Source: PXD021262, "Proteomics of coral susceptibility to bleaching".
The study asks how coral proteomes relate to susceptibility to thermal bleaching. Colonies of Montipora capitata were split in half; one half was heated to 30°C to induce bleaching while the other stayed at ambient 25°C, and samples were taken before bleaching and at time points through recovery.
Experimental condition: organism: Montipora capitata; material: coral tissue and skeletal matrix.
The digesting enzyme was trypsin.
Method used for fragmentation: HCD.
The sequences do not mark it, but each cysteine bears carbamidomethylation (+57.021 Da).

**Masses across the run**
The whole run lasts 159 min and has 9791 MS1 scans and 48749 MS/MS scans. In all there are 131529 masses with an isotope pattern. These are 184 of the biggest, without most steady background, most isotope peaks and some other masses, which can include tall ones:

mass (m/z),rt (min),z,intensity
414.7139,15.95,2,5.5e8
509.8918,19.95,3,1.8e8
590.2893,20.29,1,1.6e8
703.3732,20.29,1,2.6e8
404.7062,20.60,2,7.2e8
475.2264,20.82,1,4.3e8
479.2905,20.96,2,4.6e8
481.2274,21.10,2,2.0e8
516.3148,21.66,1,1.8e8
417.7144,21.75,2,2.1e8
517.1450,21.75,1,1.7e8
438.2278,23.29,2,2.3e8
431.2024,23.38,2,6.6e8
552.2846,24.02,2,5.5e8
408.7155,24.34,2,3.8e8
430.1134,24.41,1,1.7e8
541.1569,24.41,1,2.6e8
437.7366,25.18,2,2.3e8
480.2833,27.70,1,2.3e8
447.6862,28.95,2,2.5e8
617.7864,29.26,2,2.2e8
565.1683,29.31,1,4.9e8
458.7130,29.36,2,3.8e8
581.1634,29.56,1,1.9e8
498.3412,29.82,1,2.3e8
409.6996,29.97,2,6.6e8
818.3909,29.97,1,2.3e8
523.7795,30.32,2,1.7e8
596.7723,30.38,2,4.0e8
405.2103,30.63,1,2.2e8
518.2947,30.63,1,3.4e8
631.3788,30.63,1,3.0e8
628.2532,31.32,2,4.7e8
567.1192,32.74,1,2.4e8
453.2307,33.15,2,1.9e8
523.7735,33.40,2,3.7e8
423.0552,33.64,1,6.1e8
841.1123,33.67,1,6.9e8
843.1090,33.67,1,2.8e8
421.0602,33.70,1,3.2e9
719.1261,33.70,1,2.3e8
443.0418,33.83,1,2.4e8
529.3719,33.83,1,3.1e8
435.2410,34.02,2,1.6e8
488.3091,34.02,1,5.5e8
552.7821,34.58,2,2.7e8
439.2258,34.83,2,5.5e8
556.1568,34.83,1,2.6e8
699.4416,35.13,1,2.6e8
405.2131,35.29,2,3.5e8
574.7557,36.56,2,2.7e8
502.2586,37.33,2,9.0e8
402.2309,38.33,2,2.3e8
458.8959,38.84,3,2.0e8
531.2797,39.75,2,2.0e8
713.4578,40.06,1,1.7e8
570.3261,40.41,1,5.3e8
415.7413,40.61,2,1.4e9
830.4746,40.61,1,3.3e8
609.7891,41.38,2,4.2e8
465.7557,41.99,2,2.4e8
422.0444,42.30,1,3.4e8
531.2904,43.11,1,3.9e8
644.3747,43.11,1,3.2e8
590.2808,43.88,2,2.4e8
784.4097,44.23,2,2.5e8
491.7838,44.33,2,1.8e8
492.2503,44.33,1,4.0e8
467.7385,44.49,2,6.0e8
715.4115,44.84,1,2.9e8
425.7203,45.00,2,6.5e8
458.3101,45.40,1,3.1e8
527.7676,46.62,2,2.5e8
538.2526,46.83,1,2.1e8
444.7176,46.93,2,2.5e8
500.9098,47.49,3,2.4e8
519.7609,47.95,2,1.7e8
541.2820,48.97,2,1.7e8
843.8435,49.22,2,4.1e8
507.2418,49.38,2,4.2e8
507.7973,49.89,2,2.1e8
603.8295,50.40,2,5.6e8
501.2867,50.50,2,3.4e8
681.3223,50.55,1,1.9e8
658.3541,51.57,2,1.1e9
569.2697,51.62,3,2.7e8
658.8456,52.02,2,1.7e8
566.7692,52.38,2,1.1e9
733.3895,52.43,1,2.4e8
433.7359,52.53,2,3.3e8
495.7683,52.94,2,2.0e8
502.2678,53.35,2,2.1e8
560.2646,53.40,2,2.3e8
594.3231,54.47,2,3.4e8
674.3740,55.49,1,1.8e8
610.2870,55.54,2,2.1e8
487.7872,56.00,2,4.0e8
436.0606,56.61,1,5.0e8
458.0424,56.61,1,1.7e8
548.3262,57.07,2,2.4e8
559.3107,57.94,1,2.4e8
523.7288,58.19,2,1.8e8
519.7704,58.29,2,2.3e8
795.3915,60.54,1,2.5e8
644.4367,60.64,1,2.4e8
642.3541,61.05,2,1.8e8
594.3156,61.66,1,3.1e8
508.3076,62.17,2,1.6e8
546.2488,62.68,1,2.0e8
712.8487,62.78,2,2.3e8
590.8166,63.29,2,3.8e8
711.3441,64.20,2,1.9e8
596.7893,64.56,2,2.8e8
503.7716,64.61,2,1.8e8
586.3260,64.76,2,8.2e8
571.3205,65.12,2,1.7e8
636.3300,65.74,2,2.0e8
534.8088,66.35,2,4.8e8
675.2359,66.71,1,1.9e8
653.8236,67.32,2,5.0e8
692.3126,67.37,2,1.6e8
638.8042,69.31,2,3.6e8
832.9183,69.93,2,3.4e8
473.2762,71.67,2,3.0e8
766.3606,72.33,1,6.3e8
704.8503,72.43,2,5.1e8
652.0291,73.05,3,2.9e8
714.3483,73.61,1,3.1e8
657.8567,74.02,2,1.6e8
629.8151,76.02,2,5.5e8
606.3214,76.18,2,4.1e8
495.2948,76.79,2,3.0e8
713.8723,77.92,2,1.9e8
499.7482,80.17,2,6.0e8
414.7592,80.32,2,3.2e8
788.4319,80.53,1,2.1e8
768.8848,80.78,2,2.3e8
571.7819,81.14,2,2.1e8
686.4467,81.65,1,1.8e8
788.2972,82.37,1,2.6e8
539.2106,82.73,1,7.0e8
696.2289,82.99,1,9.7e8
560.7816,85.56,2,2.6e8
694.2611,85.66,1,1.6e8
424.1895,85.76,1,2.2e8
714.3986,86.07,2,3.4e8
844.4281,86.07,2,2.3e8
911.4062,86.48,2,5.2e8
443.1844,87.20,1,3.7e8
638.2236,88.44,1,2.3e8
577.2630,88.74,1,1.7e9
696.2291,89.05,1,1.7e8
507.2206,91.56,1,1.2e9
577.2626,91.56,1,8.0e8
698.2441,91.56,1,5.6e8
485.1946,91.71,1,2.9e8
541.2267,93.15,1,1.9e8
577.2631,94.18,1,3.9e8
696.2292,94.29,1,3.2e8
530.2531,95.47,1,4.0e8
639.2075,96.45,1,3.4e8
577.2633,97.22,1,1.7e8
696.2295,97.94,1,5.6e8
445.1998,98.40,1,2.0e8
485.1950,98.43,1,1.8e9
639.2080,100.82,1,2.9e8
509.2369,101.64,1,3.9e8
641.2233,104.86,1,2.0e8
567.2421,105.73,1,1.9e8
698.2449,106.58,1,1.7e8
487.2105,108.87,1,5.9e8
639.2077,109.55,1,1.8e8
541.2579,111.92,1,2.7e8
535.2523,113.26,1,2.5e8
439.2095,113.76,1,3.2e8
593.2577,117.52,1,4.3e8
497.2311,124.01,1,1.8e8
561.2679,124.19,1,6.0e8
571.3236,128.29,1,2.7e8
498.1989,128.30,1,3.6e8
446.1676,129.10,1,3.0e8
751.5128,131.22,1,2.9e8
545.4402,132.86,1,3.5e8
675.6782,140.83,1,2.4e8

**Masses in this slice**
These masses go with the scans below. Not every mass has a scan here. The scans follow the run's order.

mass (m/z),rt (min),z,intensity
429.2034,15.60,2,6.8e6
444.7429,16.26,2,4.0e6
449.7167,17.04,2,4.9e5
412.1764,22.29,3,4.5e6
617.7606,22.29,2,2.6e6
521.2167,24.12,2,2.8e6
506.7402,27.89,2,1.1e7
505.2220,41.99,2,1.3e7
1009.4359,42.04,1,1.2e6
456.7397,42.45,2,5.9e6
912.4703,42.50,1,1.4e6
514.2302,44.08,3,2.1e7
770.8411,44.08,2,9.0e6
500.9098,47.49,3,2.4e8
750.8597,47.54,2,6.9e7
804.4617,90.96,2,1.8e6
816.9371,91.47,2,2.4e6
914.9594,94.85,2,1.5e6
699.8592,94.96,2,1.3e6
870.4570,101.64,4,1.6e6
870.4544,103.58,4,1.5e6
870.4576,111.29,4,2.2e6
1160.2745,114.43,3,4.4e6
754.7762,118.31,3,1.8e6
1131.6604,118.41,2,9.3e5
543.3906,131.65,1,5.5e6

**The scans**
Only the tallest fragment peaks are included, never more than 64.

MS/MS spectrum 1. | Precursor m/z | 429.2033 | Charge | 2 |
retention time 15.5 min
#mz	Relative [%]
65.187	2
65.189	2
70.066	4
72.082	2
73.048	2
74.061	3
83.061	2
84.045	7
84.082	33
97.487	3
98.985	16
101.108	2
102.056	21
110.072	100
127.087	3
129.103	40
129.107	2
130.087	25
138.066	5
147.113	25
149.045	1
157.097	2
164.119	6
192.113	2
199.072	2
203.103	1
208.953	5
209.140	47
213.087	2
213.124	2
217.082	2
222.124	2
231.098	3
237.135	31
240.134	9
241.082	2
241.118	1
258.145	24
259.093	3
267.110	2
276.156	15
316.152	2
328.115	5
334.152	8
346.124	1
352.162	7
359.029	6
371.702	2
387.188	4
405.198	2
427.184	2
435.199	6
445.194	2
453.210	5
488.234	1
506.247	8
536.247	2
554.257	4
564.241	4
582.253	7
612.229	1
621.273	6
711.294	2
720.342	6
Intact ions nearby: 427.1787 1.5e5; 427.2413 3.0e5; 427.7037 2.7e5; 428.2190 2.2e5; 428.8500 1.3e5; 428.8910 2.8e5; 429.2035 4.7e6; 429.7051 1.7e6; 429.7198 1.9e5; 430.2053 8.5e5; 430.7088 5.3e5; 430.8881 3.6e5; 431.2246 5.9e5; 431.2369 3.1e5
Peak labels: 147.113 y1 +K; 276.156 y2 +E; 405.198 y3 +E; 506.247 y4 +T; 621.273 y5 +D; 720.342 y6 +V; 237.135 b2 +HV; 352.162 b3 +D; 453.210 b4 +T; 582.253 b5 +E; 711.294 b6 +E; 129.103 y1-H2O; 130.087 y1-NH3; 258.145 y2-H2O; 387.188 y3-H2O; 488.234 y4-H2O; 334.152 b3-H2O; 435.199 b4-H2O; 564.241 b5-H2O; 209.140 a2; 554.257 a5; 199.072 int(DT-H2O); 203.103 int(TE-CO); 213.087 int(TE-H2O); 217.082 int(DT); 231.098 int(TE); 241.082 int(EE-H2O); 259.093 int(EE); 316.152 int(VDT); 328.115 int(DTE-H2O); 346.124 int(DTE); 445.194 int(VDTE); 72.082 immonium V; 74.061 immonium T; 84.045 immonium E-H2O; 84.082 immonium K-NH3; 101.108 immonium K; 102.056 immonium E; 110.072 immonium H
Ranked matches: {"HVDTEEK": 0.40, "HVTDEEK": 0.30, "anything else": 0.30}

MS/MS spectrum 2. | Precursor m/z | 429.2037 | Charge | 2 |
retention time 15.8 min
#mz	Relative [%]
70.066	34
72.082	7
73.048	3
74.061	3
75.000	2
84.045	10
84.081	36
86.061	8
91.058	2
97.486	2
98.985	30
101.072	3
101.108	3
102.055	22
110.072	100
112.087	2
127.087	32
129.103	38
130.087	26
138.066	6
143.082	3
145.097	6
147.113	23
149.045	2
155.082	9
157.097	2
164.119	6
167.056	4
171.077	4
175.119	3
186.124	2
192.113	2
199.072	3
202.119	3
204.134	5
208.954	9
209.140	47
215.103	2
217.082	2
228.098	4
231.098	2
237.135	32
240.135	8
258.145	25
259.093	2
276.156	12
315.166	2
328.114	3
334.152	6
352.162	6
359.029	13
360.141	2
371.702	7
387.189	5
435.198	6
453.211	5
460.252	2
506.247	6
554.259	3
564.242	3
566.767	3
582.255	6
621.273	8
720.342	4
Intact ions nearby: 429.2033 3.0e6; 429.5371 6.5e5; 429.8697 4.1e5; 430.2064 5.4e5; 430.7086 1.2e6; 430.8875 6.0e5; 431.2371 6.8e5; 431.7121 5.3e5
Peak labels: 147.113 y1 +K; 276.156 y2 +E; 621.273 y5 +TDE; 720.342 y6 +V; 237.135 b2 +HV; 453.211 b4 +TD; 582.255 b5 +E; 129.103 y1-H2O; 130.087 y1-NH3; 258.145 y2-H2O; 387.189 y3-H2O; 352.162 y6-NH3++; 435.198 b4-H2O; 564.242 b5-H2O; 209.140 a2; 554.259 a5; 199.072 int(TD-H2O); 217.082 int(TD); 231.098 int(EE-CO); 259.093 int(EE); 72.082 immonium V; 74.061 immonium T; 84.045 immonium E-H2O; 84.081 immonium K-NH3; 101.108 immonium K; 102.055 immonium E; 110.072 immonium H
Ranked matches: {"HVTDEEK": 0.75, "HVDTEEK": 0.25}

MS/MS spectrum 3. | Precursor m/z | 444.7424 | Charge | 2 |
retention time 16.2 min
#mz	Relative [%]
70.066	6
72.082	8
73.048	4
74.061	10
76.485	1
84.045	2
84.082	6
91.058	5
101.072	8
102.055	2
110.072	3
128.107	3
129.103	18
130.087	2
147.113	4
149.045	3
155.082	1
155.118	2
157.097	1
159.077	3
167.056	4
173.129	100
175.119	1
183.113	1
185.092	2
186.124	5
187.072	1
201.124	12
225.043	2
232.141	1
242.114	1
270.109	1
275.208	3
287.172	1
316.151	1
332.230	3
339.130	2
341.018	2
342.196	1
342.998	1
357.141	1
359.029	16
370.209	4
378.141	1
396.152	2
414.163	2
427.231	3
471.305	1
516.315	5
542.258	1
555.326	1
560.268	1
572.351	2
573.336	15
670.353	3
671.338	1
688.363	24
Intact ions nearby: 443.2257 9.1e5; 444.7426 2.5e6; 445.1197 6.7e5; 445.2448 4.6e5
Peak labels: 147.113 y1 +K; 275.208 y2 +K; 332.230 y3 +G; 516.315 y5 +PS; 573.336 y6 +G; 287.172 y6++; 688.363 y7 +D; 201.124 b2 +TV; 316.151 b3 +D; 129.103 y1-H2O; 130.087 y1-NH3; 555.326 y6-H2O; 670.353 y7-H2O; 671.338 y7-NH3; 183.113 b2-H2O; 74.061 a1; 173.129 a2; 155.082 int(GP); 157.097 int(PS-CO); 185.092 int(PS); 186.124 int(GK); 242.114 int(GPS); 270.109 int(DGP); 357.141 int(DGPS); 370.209 int(PSGK); 70.066 immonium P; 72.082 immonium V; 84.082 immonium K-NH3
Ranked matches: {"TVDGPSGKK": 0.99}

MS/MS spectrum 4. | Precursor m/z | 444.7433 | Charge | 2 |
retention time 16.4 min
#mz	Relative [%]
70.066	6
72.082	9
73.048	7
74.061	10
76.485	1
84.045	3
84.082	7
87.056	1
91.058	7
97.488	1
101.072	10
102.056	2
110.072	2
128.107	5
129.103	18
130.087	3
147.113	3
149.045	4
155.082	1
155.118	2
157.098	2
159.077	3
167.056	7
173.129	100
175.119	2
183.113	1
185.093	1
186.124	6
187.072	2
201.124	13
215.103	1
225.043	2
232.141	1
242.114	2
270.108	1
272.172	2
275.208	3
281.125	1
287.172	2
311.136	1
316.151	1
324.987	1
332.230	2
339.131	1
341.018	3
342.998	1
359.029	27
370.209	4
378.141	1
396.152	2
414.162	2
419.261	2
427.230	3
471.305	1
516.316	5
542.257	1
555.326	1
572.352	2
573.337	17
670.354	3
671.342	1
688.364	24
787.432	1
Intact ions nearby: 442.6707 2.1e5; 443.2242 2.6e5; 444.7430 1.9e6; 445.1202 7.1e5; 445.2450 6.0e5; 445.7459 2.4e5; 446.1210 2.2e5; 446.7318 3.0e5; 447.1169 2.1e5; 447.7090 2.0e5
Same precursor as scan 3 and at about the same time. Recurring here: scan 3's b3, y1, y2, y3, y5, y6, y6++ and y7.
Peak labels: 147.113 y1 +K; 275.208 y2 +K; 332.230 y3 +G; 419.261 y4 +S; 516.316 y5 +P; 573.337 y6 +G; 287.172 y6++; 688.364 y7 +D; 787.432 y8 +V; 201.124 b2 +TV; 316.151 b3 +D; 129.103 y1-H2O; 130.087 y1-NH3; 555.326 y6-H2O; 670.354 y7-H2O; 671.342 y7-NH3; 183.113 b2-H2O; 74.061 a1; 173.129 a2; 155.082 int(GP); 157.098 int(PS-CO); 185.093 int(PS); 186.124 int(GK); 215.103 int(VD); 242.114 int(GPS); 270.108 int(DGP); 370.209 int(PSGK); 70.066 immonium P; 72.082 immonium V; 84.082 immonium K-NH3
Ranked matches: {"TVDGPSGKK": 0.99}

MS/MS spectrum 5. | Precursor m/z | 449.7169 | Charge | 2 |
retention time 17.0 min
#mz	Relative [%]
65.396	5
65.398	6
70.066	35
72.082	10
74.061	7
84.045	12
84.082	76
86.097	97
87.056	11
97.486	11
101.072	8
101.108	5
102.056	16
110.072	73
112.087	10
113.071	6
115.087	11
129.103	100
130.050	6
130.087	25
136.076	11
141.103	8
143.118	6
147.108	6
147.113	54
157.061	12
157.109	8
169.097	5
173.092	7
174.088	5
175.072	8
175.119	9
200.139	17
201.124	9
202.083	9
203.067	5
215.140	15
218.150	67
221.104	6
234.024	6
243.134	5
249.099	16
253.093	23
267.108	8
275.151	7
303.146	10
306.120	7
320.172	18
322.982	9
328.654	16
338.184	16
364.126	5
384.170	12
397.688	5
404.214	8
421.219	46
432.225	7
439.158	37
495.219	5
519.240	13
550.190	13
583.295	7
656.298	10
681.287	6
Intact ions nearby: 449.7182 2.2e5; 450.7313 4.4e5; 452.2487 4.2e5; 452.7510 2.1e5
Peak labels: 147.113 y1 +K; 218.150 y2 +A; 404.214 y4 +AD; 519.240 y5 +D; 656.298 y6 +H; 328.654 y6++; 243.134 b2 +IE; 495.219 b4 +HD; 681.287 b6 +AD; 129.103 y1-H2O; 130.087 y1-NH3; 200.139 y2-H2O; 201.124 y2-NH3; 384.170 y7-H2O++; 215.140 a2; 439.158 int(HDAD); 84.045 immonium E-H2O; 84.082 immonium K-NH3; 86.097 immonium L/I; 101.108 immonium K; 102.056 immonium E; 110.072 immonium H
Ranked matches: {"IEHDADAK": 0.99}

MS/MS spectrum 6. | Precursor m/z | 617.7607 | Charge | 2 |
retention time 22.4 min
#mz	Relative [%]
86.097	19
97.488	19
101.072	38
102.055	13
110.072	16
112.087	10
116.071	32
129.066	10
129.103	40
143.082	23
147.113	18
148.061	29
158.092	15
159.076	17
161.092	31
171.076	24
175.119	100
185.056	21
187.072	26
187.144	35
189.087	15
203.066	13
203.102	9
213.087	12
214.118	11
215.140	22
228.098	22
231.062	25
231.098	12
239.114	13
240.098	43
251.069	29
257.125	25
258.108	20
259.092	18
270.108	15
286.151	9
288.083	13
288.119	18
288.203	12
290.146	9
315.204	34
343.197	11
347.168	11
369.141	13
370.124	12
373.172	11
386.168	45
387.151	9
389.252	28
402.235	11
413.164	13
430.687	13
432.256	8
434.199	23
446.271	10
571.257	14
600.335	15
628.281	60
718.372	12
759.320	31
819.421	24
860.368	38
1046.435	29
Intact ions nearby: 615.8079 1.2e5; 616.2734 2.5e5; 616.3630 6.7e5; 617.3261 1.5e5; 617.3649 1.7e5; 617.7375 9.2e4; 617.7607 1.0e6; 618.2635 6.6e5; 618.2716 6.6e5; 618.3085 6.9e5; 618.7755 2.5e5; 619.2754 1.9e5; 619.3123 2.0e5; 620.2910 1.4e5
Peak labels: 175.119 y1 +R; 290.146 y2 +D; 347.168 y3 +G; 434.199 y4 +S; 571.257 y5 +H; 628.281 y6 +G; 759.320 y7 +M; 860.368 y8 +T; 430.687 y8++; 1046.435 y10 +GE; 189.087 b2 +ST; 158.092 y1-NH3; 171.076 b2-H2O; 228.098 b3-H2O; 161.092 a2; 270.108 int(TGE-H2O); 288.119 int(TGE); 102.055 immonium E; 110.072 immonium H; 112.087 immonium R-NH3
Ranked matches: {"STGETMGHSGDR": 0.99}

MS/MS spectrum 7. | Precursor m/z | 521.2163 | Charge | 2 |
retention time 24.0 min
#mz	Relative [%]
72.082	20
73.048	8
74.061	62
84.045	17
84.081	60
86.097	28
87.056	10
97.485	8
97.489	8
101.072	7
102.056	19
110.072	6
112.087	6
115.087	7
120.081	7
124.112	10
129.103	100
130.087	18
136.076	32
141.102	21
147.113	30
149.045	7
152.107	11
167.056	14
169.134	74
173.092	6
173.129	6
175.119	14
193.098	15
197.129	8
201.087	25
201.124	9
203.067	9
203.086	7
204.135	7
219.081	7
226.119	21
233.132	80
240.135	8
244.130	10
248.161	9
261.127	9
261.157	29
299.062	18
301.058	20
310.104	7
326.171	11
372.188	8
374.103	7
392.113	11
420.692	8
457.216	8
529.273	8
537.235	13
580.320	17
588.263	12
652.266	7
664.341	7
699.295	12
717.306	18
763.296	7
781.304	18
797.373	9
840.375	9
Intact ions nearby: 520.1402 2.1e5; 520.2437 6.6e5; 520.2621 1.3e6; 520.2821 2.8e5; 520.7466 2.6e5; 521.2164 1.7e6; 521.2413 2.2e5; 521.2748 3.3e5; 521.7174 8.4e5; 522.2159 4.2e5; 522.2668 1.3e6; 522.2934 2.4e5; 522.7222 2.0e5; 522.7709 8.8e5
Peak labels: 147.113 y1 +K; 261.157 y2 +N; 537.235 y4 +M[+15.9949]E; 652.266 y5 +D; 781.304 y6 +E; 261.127 b2 +M[+15.9949]I; 129.103 y1-H2O; 130.087 y1-NH3; 244.130 y2-NH3; 372.188 y3-H2O; 588.263 y5-CH4SO; 717.306 y6-CH4SO; 763.296 y6-H2O; 197.129 b2-CH4SO; 326.171 b3-CH4SO; 233.132 a2; 374.103 int(EDM[+15.9949]-H2O); 392.113 int(EDM[+15.9949]); 84.045 immonium E-H2O; 84.081 immonium K-NH3; 86.097 immonium L/I; 87.056 immonium N; 102.056 immonium E
Ranked matches: {"M[+15.9949]IEDM[+15.9949]ENK": 0.99}

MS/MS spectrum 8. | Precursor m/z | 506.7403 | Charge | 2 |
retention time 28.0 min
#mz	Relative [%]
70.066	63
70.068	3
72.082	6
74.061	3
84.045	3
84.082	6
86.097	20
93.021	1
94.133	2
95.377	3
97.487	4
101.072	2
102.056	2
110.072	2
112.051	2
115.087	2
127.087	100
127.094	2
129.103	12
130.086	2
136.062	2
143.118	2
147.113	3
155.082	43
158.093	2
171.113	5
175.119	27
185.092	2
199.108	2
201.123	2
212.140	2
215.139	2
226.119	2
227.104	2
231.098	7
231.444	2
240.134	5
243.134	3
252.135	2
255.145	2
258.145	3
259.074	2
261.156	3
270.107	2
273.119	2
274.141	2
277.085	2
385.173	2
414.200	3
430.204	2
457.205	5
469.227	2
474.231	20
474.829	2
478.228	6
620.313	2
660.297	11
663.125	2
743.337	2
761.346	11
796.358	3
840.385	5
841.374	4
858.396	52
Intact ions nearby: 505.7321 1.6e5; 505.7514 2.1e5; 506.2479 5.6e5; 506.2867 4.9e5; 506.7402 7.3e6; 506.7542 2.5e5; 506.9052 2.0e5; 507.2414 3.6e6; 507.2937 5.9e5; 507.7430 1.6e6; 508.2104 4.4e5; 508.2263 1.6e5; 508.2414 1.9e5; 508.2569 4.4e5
Peak labels: no ion series assigned
Ranked matches: no peptide assigned

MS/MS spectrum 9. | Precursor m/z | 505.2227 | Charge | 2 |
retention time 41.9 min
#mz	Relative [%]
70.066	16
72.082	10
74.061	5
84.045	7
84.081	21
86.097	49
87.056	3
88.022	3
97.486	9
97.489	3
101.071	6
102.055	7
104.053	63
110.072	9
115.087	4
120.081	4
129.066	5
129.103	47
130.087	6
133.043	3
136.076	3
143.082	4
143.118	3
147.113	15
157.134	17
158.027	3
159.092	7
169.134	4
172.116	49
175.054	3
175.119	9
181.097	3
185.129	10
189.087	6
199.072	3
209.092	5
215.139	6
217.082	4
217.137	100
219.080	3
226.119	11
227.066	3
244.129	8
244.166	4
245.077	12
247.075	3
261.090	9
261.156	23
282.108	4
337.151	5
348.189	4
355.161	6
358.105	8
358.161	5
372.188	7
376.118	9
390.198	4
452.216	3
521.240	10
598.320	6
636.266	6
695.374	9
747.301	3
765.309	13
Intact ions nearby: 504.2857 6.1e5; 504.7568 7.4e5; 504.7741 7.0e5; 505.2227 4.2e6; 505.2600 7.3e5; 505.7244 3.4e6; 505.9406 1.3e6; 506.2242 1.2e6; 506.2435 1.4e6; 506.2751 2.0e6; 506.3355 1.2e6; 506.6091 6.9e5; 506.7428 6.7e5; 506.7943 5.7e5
Peak labels: 147.113 y1 +K; 261.156 y2 +N; 390.198 y3 +E; 521.240 y4 +M; 636.266 y5 +D; 765.309 y6 +E; 129.103 y1-H2O; 130.087 y1-NH3; 244.129 y2-NH3; 372.188 y3-H2O; 747.301 y6-H2O; 217.137 a2; 217.082 int(ED-CO); 219.080 int(DM-CO); 227.066 int(ED-H2O); 245.077 int(ED); 247.075 int(DM); 261.090 int(ME); 358.105 int(EDM-H2O); 358.161 int(IED); 376.118 int(EDM); 84.045 immonium E-H2O; 84.081 immonium K-NH3; 86.097 immonium L/I; 87.056 immonium N; 102.055 immonium E; 104.053 immonium M
Ranked matches: {"MIEDMENK": 0.99}

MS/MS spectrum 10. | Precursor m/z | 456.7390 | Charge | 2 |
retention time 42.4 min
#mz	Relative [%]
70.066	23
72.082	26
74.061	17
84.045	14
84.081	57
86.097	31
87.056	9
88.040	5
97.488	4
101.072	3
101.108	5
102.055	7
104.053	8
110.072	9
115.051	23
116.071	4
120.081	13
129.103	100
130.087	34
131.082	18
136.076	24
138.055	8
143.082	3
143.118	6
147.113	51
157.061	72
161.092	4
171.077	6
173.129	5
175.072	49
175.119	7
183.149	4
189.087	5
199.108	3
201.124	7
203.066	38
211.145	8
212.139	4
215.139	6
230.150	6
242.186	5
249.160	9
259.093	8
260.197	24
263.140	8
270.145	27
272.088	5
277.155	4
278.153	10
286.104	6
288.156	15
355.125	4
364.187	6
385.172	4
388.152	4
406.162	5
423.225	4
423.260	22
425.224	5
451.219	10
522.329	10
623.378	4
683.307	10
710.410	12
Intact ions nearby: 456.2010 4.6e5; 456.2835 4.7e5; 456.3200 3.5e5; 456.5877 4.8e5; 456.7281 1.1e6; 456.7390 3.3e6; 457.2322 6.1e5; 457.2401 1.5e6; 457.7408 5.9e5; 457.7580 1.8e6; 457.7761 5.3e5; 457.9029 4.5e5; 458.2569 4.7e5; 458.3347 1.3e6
Peak labels: 147.113 y1 +K; 260.197 y2 +I; 423.260 y3 +Y; 522.329 y4 +V; 623.378 y5 +T; 710.410 y6 +S; 203.066 b2 +SD; 129.103 y1-H2O; 130.087 y1-NH3; 242.186 y2-H2O; 272.088 b3-H2O; 175.072 a2; 270.145 int(STV-H2O); 288.156 int(STV); 364.187 int(TVY); 451.219 int(STVY); 72.082 immonium V; 74.061 immonium T; 84.081 immonium K-NH3; 86.097 immonium L/I; 88.040 immonium D; 101.108 immonium K; 136.076 immonium Y
Ranked matches: {"SDSTVYIK": 0.99}

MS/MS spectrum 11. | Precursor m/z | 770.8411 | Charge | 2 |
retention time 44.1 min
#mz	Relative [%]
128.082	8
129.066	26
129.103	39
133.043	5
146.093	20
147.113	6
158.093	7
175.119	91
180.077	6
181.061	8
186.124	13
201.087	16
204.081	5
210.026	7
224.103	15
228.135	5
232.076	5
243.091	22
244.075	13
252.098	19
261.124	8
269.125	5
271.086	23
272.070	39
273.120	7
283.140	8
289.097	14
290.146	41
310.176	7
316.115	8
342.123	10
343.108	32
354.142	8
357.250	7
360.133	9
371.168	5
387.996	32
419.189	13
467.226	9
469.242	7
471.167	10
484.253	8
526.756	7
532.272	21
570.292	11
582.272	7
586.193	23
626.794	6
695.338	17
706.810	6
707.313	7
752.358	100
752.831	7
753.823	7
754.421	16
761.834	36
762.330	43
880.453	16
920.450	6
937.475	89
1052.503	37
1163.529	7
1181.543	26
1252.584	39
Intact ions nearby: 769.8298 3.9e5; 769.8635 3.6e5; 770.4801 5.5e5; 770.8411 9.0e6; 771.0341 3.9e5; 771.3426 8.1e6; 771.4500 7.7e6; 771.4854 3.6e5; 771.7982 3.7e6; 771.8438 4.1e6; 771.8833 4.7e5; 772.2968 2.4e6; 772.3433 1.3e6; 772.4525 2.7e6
Peak labels: 175.119 y1 +R; 290.146 y2 +D; 419.189 y3 +E; 532.272 y4 +L; 695.338 y5 +Y; 752.358 y6 +G; 880.453 y7 +K; 937.475 y8 +G; 469.242 y8++; 1052.503 y9 +D; 526.756 y9++; 1181.543 y10 +E; 1252.584 y11 +A; 626.794 y11++; 706.810 y12++ +C; 289.097 b2 +QC; 360.133 b3 +A; 158.093 y1-NH3; 273.120 y2-NH3; 920.450 y8-NH3; 1163.529 y10-H2O; 582.272 y10-H2O++; 271.086 b2-H2O; 272.070 b2-NH3; 342.123 b3-H2O; 343.108 b3-NH3; 471.167 b4-H2O; 586.193 b5-H2O; 761.834 p-H2O++; 762.330 p-NH3++; 186.124 int(GK); 201.087 int(AE); 204.081 int(CA-CO); 232.076 int(CA); 316.115 int(AED); 133.043 immonium C(cam); 707.313 y12++ iso1
Ranked matches: {"QCAEDGKGYLEDR": 0.99}

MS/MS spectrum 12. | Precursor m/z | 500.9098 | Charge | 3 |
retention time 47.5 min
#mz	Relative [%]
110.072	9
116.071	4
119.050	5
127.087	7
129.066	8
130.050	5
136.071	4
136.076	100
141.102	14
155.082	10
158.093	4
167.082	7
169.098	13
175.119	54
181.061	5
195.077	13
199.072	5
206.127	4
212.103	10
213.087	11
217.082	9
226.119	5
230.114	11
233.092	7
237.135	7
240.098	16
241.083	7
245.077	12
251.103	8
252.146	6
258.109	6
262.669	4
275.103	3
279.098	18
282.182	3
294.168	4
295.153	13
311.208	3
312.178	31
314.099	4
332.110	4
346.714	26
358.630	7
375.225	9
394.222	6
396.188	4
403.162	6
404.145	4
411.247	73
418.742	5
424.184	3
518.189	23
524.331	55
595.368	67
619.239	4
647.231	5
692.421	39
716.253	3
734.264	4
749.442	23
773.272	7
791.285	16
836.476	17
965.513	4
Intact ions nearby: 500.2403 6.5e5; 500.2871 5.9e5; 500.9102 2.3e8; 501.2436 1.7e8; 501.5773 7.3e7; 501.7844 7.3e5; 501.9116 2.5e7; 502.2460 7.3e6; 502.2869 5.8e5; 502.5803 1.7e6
Peak labels: 175.119 y1 +R; 312.178 y2 +H; 411.247 y3 +V; 206.127 y3++; 524.331 y4 +I; 262.669 y4++; 595.368 y5 +A; 692.421 y6 +P; 346.714 y6++; 749.442 y7 +G; 375.225 y7++; 836.476 y8 +S; 418.742 y8++; 965.513 y9 +E; 258.109 b2 +QE; 158.093 y1-NH3; 294.168 y2-H2O; 295.153 y2-NH3; 394.222 y3-NH3; 240.098 b2-H2O; 241.083 b2-NH3; 403.162 b3-H2O; 404.145 b3-NH3; 518.189 b4-H2O; 647.231 b5-H2O; 734.264 b6-H2O; 791.285 b7-H2O; 230.114 a2; 127.087 int(GP-CO); 141.102 int(PA-CO); 155.082 int(GP); 169.098 int(PA); 199.072 int(ES-H2O); 217.082 int(ES); 226.119 int(GPA); 237.135 int(VH); 245.077 int(DE); 251.103 int(YD-CO); 279.098 int(YD); 282.182 int(PAI); 314.099 int(DES-H2O); 332.110 int(DES); 110.072 immonium H; 136.076 immonium Y
Ranked matches: {"QEYDESGPAIVHR": 0.99}

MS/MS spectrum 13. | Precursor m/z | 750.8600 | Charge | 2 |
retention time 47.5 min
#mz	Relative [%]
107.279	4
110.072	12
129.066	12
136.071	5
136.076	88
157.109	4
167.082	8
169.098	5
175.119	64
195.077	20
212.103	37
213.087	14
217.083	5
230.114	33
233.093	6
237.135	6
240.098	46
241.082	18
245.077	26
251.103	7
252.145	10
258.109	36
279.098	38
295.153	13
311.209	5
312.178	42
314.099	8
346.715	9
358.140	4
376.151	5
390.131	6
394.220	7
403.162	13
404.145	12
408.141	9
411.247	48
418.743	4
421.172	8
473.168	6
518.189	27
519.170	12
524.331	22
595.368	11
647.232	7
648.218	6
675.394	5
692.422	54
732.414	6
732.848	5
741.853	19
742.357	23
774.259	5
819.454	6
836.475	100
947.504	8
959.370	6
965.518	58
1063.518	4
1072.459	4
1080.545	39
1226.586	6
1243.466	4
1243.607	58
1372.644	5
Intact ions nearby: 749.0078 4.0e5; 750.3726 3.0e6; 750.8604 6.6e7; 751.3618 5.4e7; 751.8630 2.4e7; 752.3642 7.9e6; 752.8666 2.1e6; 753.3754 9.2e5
Same neutral mass as scan 12, in a different charge state and at about the same time. Shared peaks include scan 12's y3, y4, y5, y6, y6++, y8, y8++ and y9.
Peak labels: 175.119 y1 +R; 312.178 y2 +H; 411.247 y3 +V; 524.331 y4 +I; 595.368 y5 +A; 692.422 y6 +P; 346.715 y6++; 836.475 y8 +SG; 418.743 y8++; 965.518 y9 +E; 1080.545 y10 +D; 1243.607 y11 +Y; 1372.644 y12 +E; 258.109 b2 +QE; 421.172 b3 +Y; 157.109 y1-H2O; 295.153 y2-NH3; 394.220 y3-NH3; 675.394 y6-NH3; 732.414 y7-NH3; 819.454 y8-NH3; 947.504 y9-H2O; 1063.518 y10-NH3; 1226.586 y11-NH3; 240.098 b2-H2O; 241.082 b2-NH3; 403.162 b3-H2O; 404.145 b3-NH3; 518.189 b4-H2O; 519.170 b4-NH3; 647.232 b5-H2O; 648.218 b5-NH3; 959.370 b9-H2O; 1072.459 b10-H2O; 230.114 a2; 741.853 p-H2O++; 169.098 int(PA); 217.083 int(ES); 237.135 int(VH); 245.077 int(DE); 251.103 int(YD-CO); 279.098 int(YD); 390.131 int(EYD-H2O); 408.141 int(EYD); 110.072 immonium H; 136.076 immonium Y; 742.357 p-H2O++ iso1
Ranked matches: {"QEYDESGPAIVHR": 0.99}

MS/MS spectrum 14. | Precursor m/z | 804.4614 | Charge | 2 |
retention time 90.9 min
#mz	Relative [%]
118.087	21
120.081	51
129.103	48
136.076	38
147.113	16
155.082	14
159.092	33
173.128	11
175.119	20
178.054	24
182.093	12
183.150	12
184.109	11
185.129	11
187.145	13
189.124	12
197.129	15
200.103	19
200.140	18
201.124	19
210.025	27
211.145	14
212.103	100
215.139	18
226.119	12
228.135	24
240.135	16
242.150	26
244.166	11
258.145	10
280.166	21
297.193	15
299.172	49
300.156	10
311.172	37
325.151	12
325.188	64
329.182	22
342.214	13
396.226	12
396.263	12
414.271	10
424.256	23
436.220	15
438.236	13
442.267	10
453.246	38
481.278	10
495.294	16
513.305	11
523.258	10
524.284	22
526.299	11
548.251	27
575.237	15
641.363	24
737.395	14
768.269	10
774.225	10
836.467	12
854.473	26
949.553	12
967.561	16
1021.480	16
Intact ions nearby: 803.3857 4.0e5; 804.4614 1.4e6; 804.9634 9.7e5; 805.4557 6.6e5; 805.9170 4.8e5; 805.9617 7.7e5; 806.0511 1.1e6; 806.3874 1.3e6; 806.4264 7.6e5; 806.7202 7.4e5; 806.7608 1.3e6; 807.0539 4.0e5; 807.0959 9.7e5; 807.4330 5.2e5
Peak labels: no ion series assigned
Ranked matches: no peptide assigned

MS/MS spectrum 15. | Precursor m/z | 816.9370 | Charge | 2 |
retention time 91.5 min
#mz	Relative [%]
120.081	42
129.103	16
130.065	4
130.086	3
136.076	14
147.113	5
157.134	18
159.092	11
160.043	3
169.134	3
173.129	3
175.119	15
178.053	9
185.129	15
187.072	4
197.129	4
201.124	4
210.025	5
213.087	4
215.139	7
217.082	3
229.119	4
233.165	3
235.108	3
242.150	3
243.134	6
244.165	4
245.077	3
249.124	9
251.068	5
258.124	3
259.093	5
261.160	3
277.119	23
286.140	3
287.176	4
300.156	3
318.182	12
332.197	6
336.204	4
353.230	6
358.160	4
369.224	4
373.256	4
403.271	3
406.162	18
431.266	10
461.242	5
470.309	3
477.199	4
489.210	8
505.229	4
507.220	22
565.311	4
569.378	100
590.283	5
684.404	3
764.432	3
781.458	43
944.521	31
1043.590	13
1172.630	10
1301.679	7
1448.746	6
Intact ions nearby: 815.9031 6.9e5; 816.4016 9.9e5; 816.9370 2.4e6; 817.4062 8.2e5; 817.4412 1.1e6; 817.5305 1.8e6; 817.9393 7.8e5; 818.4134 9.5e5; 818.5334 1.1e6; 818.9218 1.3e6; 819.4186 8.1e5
Peak labels: 373.256 y3 +RVV; 569.378 y5 +PV; 684.404 y6 +D; 781.458 y7 +P; 944.521 y8 +Y; 1043.590 y9 +V; 1172.630 y10 +E; 1301.679 y11 +E; 1448.746 y12 +F; 185.129 b2 +AI; 332.197 b3 +F; 461.242 b4 +E; 590.283 b5 +E; 764.432 y7-NH3; 157.134 a2; 169.134 int(PV-CO); 197.129 int(PV); 201.124 int(EV-CO); 213.087 int(PD); 229.119 int(EV); 233.165 int(IF-CO); 249.124 int(FE-CO); 259.093 int(EE); 261.160 int(IF); 277.119 int(FE); 353.230 int(PVR); 358.160 int(EEV); 406.162 int(FEE); 505.229 int(FEEV); 565.311 int(PDPVR); 120.081 immonium F; 136.076 immonium Y
Ranked matches: {"AIFEEVYPDPVRVV": 0.99}

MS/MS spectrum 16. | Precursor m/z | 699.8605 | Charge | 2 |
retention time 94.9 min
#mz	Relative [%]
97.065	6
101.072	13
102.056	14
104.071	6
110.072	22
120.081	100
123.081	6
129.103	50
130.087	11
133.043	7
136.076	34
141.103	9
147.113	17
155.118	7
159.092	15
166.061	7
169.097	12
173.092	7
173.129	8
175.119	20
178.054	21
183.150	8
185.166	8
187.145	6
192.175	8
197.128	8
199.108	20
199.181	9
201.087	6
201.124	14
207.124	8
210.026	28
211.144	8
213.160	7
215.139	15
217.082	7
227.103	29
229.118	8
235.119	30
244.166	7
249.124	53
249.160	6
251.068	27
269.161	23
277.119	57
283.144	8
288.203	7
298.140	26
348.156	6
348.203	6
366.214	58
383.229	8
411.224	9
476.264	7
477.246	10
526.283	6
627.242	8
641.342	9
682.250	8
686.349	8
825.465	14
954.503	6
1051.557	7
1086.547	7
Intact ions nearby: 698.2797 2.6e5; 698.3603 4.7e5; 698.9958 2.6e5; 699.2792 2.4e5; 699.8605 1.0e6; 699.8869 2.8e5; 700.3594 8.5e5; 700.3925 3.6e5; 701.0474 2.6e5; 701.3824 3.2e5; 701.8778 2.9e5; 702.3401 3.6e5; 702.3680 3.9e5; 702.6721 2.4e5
Peak labels: 269.161 y2 +HL; 366.214 y3 +P; 641.342 y5 +FQ; 825.465 y7 +AL; 954.503 y8 +E; 1051.557 y9 +P; 526.283 y9++; 277.119 b2 +FE; 348.156 b3 +A; 348.203 y3-H2O; 476.264 y4-H2O; 477.246 y4-NH3; 249.124 a2; 298.140 int(EAP); 411.224 int(PEAL); 686.349 int(PEALFQ); 101.072 immonium Q; 102.056 immonium E; 110.072 immonium H; 120.081 immonium F
Ranked matches: {"FEAPEALFQPHL": 0.99}

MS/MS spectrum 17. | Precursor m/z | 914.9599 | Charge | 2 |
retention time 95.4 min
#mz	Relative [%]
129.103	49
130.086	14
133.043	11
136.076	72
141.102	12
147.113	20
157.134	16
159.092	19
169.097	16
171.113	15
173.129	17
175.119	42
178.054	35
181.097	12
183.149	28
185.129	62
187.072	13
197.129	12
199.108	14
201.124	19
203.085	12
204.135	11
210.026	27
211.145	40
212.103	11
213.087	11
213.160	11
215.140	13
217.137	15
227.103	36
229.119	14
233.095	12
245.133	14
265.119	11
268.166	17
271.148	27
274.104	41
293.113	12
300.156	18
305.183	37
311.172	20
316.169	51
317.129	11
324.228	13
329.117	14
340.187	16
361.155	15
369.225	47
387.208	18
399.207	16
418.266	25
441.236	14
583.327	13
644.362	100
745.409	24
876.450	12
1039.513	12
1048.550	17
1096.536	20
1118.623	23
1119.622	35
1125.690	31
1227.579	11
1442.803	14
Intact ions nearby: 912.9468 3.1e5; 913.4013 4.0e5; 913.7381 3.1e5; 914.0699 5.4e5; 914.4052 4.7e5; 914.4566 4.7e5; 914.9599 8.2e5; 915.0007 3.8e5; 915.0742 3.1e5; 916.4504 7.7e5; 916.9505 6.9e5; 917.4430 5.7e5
Peak labels: 147.113 y1 +K; 204.135 y2 +G; 305.183 y3 +T; 418.266 y4 +I; 644.362 y6 +PE; 745.409 y7 +T; 1039.513 y9 +FM[+15.9949]; 1096.536 y10 +G; 1227.579 y11 +M; 185.129 b2 +IA; 316.169 b3 +M; 129.103 y1-H2O; 130.086 y1-NH3; 583.327 b6-H2O; 157.134 a2; 340.187 int(PEI); 361.155 int(ATMG); 387.208 int(AMLA); 441.236 int(TPEI)
Ranked matches: {"IAMLATMGFM[+15.9949]TPEITGK selected as M+1": 0.95}

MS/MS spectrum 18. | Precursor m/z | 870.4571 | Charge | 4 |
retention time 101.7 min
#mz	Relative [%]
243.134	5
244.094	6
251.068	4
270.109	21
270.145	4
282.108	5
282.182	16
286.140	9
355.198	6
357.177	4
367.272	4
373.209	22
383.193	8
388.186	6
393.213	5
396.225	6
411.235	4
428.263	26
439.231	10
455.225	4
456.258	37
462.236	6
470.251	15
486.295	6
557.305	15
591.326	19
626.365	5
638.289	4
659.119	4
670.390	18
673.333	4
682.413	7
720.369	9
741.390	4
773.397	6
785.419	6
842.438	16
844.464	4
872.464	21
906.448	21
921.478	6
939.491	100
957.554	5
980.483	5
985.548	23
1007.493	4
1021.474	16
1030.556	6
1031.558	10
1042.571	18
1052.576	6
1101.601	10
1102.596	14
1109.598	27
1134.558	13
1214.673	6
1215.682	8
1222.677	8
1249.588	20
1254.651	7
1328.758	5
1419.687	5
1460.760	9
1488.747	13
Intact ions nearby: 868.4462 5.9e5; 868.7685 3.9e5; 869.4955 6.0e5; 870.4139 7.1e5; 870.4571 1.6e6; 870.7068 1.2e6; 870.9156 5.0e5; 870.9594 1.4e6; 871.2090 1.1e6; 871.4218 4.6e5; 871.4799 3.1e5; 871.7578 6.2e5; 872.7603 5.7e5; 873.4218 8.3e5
Peak labels: 456.258 y4; 557.305 y5 +T; 670.390 y6 +L; 785.419 y7 +D; 393.213 y7++; 842.438 y8 +G; 939.491 y9 +P; 470.251 y9++; 1052.576 y10 +L; 1109.598 y11 +G; 1222.677 y12 +L; 773.397 b6; 872.464 b7 +V; 985.548 b8 +L; 1042.571 b9 +G; 1254.651 b11 +PD; 1488.747 b13 +SF; 439.231 y4-NH3; 921.478 y9-H2O; 844.464 a7; 957.554 a8; 1460.760 a13; 270.109 int(GPD); 270.145 int(PAT); 286.140 int(GDL); 383.193 int(LGPD); 455.225 int(PATGQ)
Ranked matches: {"YNRD[+14.0157]PLVLGPDSFPATGQGSGLLGLPGDLTPPSR": 0.30, "YNR[+14.0157]DPLVLGPDSFPATGQGSGLLGLPGDLTPPSR": 0.10, "anything else": 0.60}

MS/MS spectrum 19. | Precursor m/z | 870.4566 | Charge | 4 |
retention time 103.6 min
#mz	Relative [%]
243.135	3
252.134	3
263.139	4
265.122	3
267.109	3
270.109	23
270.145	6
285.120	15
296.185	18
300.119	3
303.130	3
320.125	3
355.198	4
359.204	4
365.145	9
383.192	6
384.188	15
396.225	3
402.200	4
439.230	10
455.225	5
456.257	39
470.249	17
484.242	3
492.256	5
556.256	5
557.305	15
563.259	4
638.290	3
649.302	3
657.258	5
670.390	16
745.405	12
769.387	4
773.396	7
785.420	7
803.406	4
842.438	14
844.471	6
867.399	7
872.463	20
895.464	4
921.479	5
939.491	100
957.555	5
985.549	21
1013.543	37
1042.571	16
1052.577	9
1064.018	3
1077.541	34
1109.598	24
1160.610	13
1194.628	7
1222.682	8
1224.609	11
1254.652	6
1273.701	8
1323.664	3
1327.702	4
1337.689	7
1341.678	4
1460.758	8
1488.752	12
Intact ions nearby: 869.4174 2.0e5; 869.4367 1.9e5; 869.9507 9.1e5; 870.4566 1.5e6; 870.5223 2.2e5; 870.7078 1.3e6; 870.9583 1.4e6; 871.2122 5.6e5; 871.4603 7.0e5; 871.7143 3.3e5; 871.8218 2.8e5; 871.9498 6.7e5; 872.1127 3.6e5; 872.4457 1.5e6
Peak labels: 359.204 y3 +PSR; 456.257 y4 +P; 557.305 y5 +T; 670.390 y6 +L; 785.420 y7 +D; 842.438 y8 +G; 939.491 y9 +P; 470.249 y9++; 1052.577 y10 +L; 1109.598 y11 +G; 1222.682 y12 +L; 563.259 b4; 773.396 b6 +PL; 872.463 b7 +V; 985.549 b8 +L; 1042.571 b9 +G; 1254.652 b11 +PD; 1341.678 b12 +S; 1488.752 b13 +F; 439.230 y4-NH3; 921.479 y9-H2O; 1323.664 b12-H2O; 1064.018 b21-NH3++; 745.405 a6; 844.471 a7; 957.555 a8; 1460.758 a13; 252.134 int(PAT-H2O); 270.109 int(GPD); 270.145 int(PAT); 300.119 int(PDS); 383.192 int(LGPD); 455.225 int(PATGQ); 484.242 int(PGDLT)
Ranked matches: {"YNRD[+14.0157]PLVLGPDSFPATGQGSGLLGLPGDLTPPSR": 0.70, "YNR[+14.0157]DPLVLGPDSFPATGQGSGLLGLPGDLTPPSR": 0.20}

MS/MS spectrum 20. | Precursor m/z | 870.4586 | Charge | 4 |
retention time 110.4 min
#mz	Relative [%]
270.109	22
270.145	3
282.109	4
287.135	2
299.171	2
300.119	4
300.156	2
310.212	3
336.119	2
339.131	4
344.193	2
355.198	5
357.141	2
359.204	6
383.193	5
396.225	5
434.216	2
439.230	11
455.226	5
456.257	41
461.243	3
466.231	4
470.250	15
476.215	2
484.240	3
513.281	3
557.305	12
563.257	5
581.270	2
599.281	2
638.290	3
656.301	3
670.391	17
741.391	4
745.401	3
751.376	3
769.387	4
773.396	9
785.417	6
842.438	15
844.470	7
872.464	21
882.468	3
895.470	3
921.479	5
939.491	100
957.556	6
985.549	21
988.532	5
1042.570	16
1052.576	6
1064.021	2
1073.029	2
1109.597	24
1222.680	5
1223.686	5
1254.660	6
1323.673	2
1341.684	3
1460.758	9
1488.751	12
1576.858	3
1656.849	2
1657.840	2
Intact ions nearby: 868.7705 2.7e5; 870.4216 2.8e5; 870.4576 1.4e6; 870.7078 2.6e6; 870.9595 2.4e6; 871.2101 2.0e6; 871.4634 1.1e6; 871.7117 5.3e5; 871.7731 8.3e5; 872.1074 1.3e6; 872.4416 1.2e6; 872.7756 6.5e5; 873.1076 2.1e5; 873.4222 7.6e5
Peak labels: no ion series assigned
Ranked matches: no reliable match

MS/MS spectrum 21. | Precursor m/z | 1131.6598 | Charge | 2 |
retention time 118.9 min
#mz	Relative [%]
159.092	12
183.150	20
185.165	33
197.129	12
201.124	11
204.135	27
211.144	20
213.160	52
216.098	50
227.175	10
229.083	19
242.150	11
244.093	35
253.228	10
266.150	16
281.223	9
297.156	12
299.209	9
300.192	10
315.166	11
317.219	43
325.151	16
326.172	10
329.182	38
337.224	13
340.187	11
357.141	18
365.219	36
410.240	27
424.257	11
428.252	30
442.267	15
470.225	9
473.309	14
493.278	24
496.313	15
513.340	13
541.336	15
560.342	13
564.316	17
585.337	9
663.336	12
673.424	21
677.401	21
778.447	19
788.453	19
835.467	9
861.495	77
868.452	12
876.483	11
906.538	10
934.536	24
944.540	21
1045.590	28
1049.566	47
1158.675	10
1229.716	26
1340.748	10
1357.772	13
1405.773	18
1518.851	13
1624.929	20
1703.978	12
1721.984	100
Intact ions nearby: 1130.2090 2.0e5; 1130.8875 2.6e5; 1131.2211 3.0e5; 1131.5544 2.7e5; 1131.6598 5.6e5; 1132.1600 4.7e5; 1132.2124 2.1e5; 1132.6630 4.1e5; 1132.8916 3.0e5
Peak labels: 204.135 y2 +GK; 317.219 y3 +L; 473.309 y5 +GV; 560.342 y6 +S; 673.424 y7 +L; 788.453 y8 +D; 944.540 y10 +GV; 1045.590 y11 +T; 1158.675 y12 +L; 1229.716 y13 +A; 1357.772 y14 +Q; 1624.929 y17 +PAV; 1721.984 y18 +P; 861.495 y18++; 213.160 b2 +LV; 300.192 b3 +S; 428.252 b4 +Q; 541.336 b5 +L; 299.209 y3-H2O; 1340.748 y14-NH3; 1703.978 y18-H2O; 410.240 b4-H2O; 185.165 a2; 513.340 a5; 183.150 int(LP-CO); 201.124 int(LS); 211.144 int(LP); 216.098 int(SQ); 242.150 int(QL); 266.150 int(PPA); 297.156 int(VSQ-H2O); 315.166 int(VSQ); 329.182 int(SQL); 365.219 int(PPAV); 493.278 int(PPAVQ); 564.316 int(PPAVQA)
Ranked matches: {"LVSQLPPAVQALTGVDLSGVLGK": 0.99}

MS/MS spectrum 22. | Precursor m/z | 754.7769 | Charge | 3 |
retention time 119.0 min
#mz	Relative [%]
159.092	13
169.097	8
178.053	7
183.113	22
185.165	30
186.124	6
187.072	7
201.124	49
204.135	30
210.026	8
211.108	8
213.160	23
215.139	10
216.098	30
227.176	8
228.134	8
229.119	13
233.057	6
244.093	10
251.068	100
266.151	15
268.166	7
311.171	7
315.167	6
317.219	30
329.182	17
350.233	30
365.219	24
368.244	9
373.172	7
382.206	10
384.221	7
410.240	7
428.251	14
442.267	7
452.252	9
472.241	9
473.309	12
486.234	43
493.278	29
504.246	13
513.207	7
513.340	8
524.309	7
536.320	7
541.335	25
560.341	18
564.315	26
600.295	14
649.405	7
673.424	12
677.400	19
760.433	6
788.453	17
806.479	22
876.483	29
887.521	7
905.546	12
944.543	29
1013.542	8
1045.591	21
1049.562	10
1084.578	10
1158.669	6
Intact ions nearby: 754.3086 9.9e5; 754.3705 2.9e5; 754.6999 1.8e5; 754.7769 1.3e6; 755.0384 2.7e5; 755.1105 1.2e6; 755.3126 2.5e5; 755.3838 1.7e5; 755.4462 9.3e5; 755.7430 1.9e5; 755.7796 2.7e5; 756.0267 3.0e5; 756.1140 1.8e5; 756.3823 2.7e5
Same neutral mass as scan 21, at another charge and at about the same time. Recurring here: scan 21's y3, y5, y6, y7, y8, y10, y11 and y12.
Peak labels: 204.135 y2 +GK; 317.219 y3 +L; 473.309 y5 +GV; 560.341 y6 +S; 673.424 y7 +L; 788.453 y8 +D; 887.521 y9 +V; 944.543 y10 +G; 1045.591 y11 +T; 1158.669 y12 +L; 213.160 b2 +LV; 428.251 b4 +SQ; 541.335 b5 +L; 806.479 b8 +PPA; 905.546 b9 +V; 186.124 y2-H2O; 410.240 b4-H2O; 524.309 b5-NH3; 185.165 a2; 513.340 a5; 266.151 int(PPA); 268.166 int(PAV); 311.171 int(SQL-H2O); 315.167 int(VSQ); 329.182 int(SQL); 365.219 int(PPAV); 373.172 int(TGVD); 493.278 int(PPAVQ); 564.315 int(PPAVQA)
Ranked matches: {"LVSQLPPAVQALTGVDLSGVLGK": 0.99}

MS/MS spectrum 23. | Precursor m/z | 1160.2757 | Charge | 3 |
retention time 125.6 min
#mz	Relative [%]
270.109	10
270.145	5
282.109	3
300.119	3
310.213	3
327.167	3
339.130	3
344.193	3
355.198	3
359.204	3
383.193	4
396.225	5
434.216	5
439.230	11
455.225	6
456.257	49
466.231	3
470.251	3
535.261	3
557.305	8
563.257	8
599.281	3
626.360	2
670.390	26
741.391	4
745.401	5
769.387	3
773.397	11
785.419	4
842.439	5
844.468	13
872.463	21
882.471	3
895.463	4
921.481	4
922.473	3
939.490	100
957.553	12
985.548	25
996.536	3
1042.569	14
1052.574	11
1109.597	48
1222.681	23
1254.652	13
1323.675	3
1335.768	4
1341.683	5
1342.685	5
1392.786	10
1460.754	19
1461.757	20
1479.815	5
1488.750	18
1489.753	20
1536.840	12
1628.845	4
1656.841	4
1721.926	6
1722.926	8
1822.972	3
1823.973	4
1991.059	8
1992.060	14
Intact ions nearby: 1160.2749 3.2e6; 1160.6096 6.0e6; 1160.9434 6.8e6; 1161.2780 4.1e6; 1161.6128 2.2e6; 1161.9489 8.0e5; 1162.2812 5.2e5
Peak labels: no ion series assigned
Ranked matches: no peptide assigned

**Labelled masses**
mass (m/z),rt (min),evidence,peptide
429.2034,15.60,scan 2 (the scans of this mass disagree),HVTDEEK (uncertain)
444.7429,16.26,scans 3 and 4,TVDGPSGKK
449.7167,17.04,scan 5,IEHDADAK
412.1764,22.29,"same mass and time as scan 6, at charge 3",STGETMGHSGDR
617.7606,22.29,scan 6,STGETMGHSGDR
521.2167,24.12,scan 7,M[+15.9949]IEDM[+15.9949]ENK
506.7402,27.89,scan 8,unlabelled
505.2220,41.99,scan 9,MIEDMENK
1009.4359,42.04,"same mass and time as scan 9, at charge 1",MIEDMENK
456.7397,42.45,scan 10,SDSTVYIK
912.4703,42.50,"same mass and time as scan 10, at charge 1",SDSTVYIK
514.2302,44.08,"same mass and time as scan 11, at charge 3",QCAEDGKGYLEDR
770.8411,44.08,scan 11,QCAEDGKGYLEDR
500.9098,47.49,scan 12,QEYDESGPAIVHR
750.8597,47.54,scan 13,QEYDESGPAIVHR
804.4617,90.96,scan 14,unlabelled
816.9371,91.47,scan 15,AIFEEVYPDPVRVV
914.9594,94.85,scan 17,IAMLATMGFM[+15.9949]TPEITGK selected as M+1
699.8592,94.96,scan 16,FEAPEALFQPHL
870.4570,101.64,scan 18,YNRD[+14.0157]PLVLGPDSFPATGQGSGLLGLPGDLTPPSR (only a guess)
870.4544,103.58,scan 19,YNRD[+14.0157]PLVLGPDSFPATGQGSGLLGLPGDLTPPSR (site uncertain)
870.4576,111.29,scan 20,unlabelled
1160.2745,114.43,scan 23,unlabelled
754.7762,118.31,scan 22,LVSQLPPAVQALTGVDLSGVLGK
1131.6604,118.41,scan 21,LVSQLPPAVQALTGVDLSGVLGK
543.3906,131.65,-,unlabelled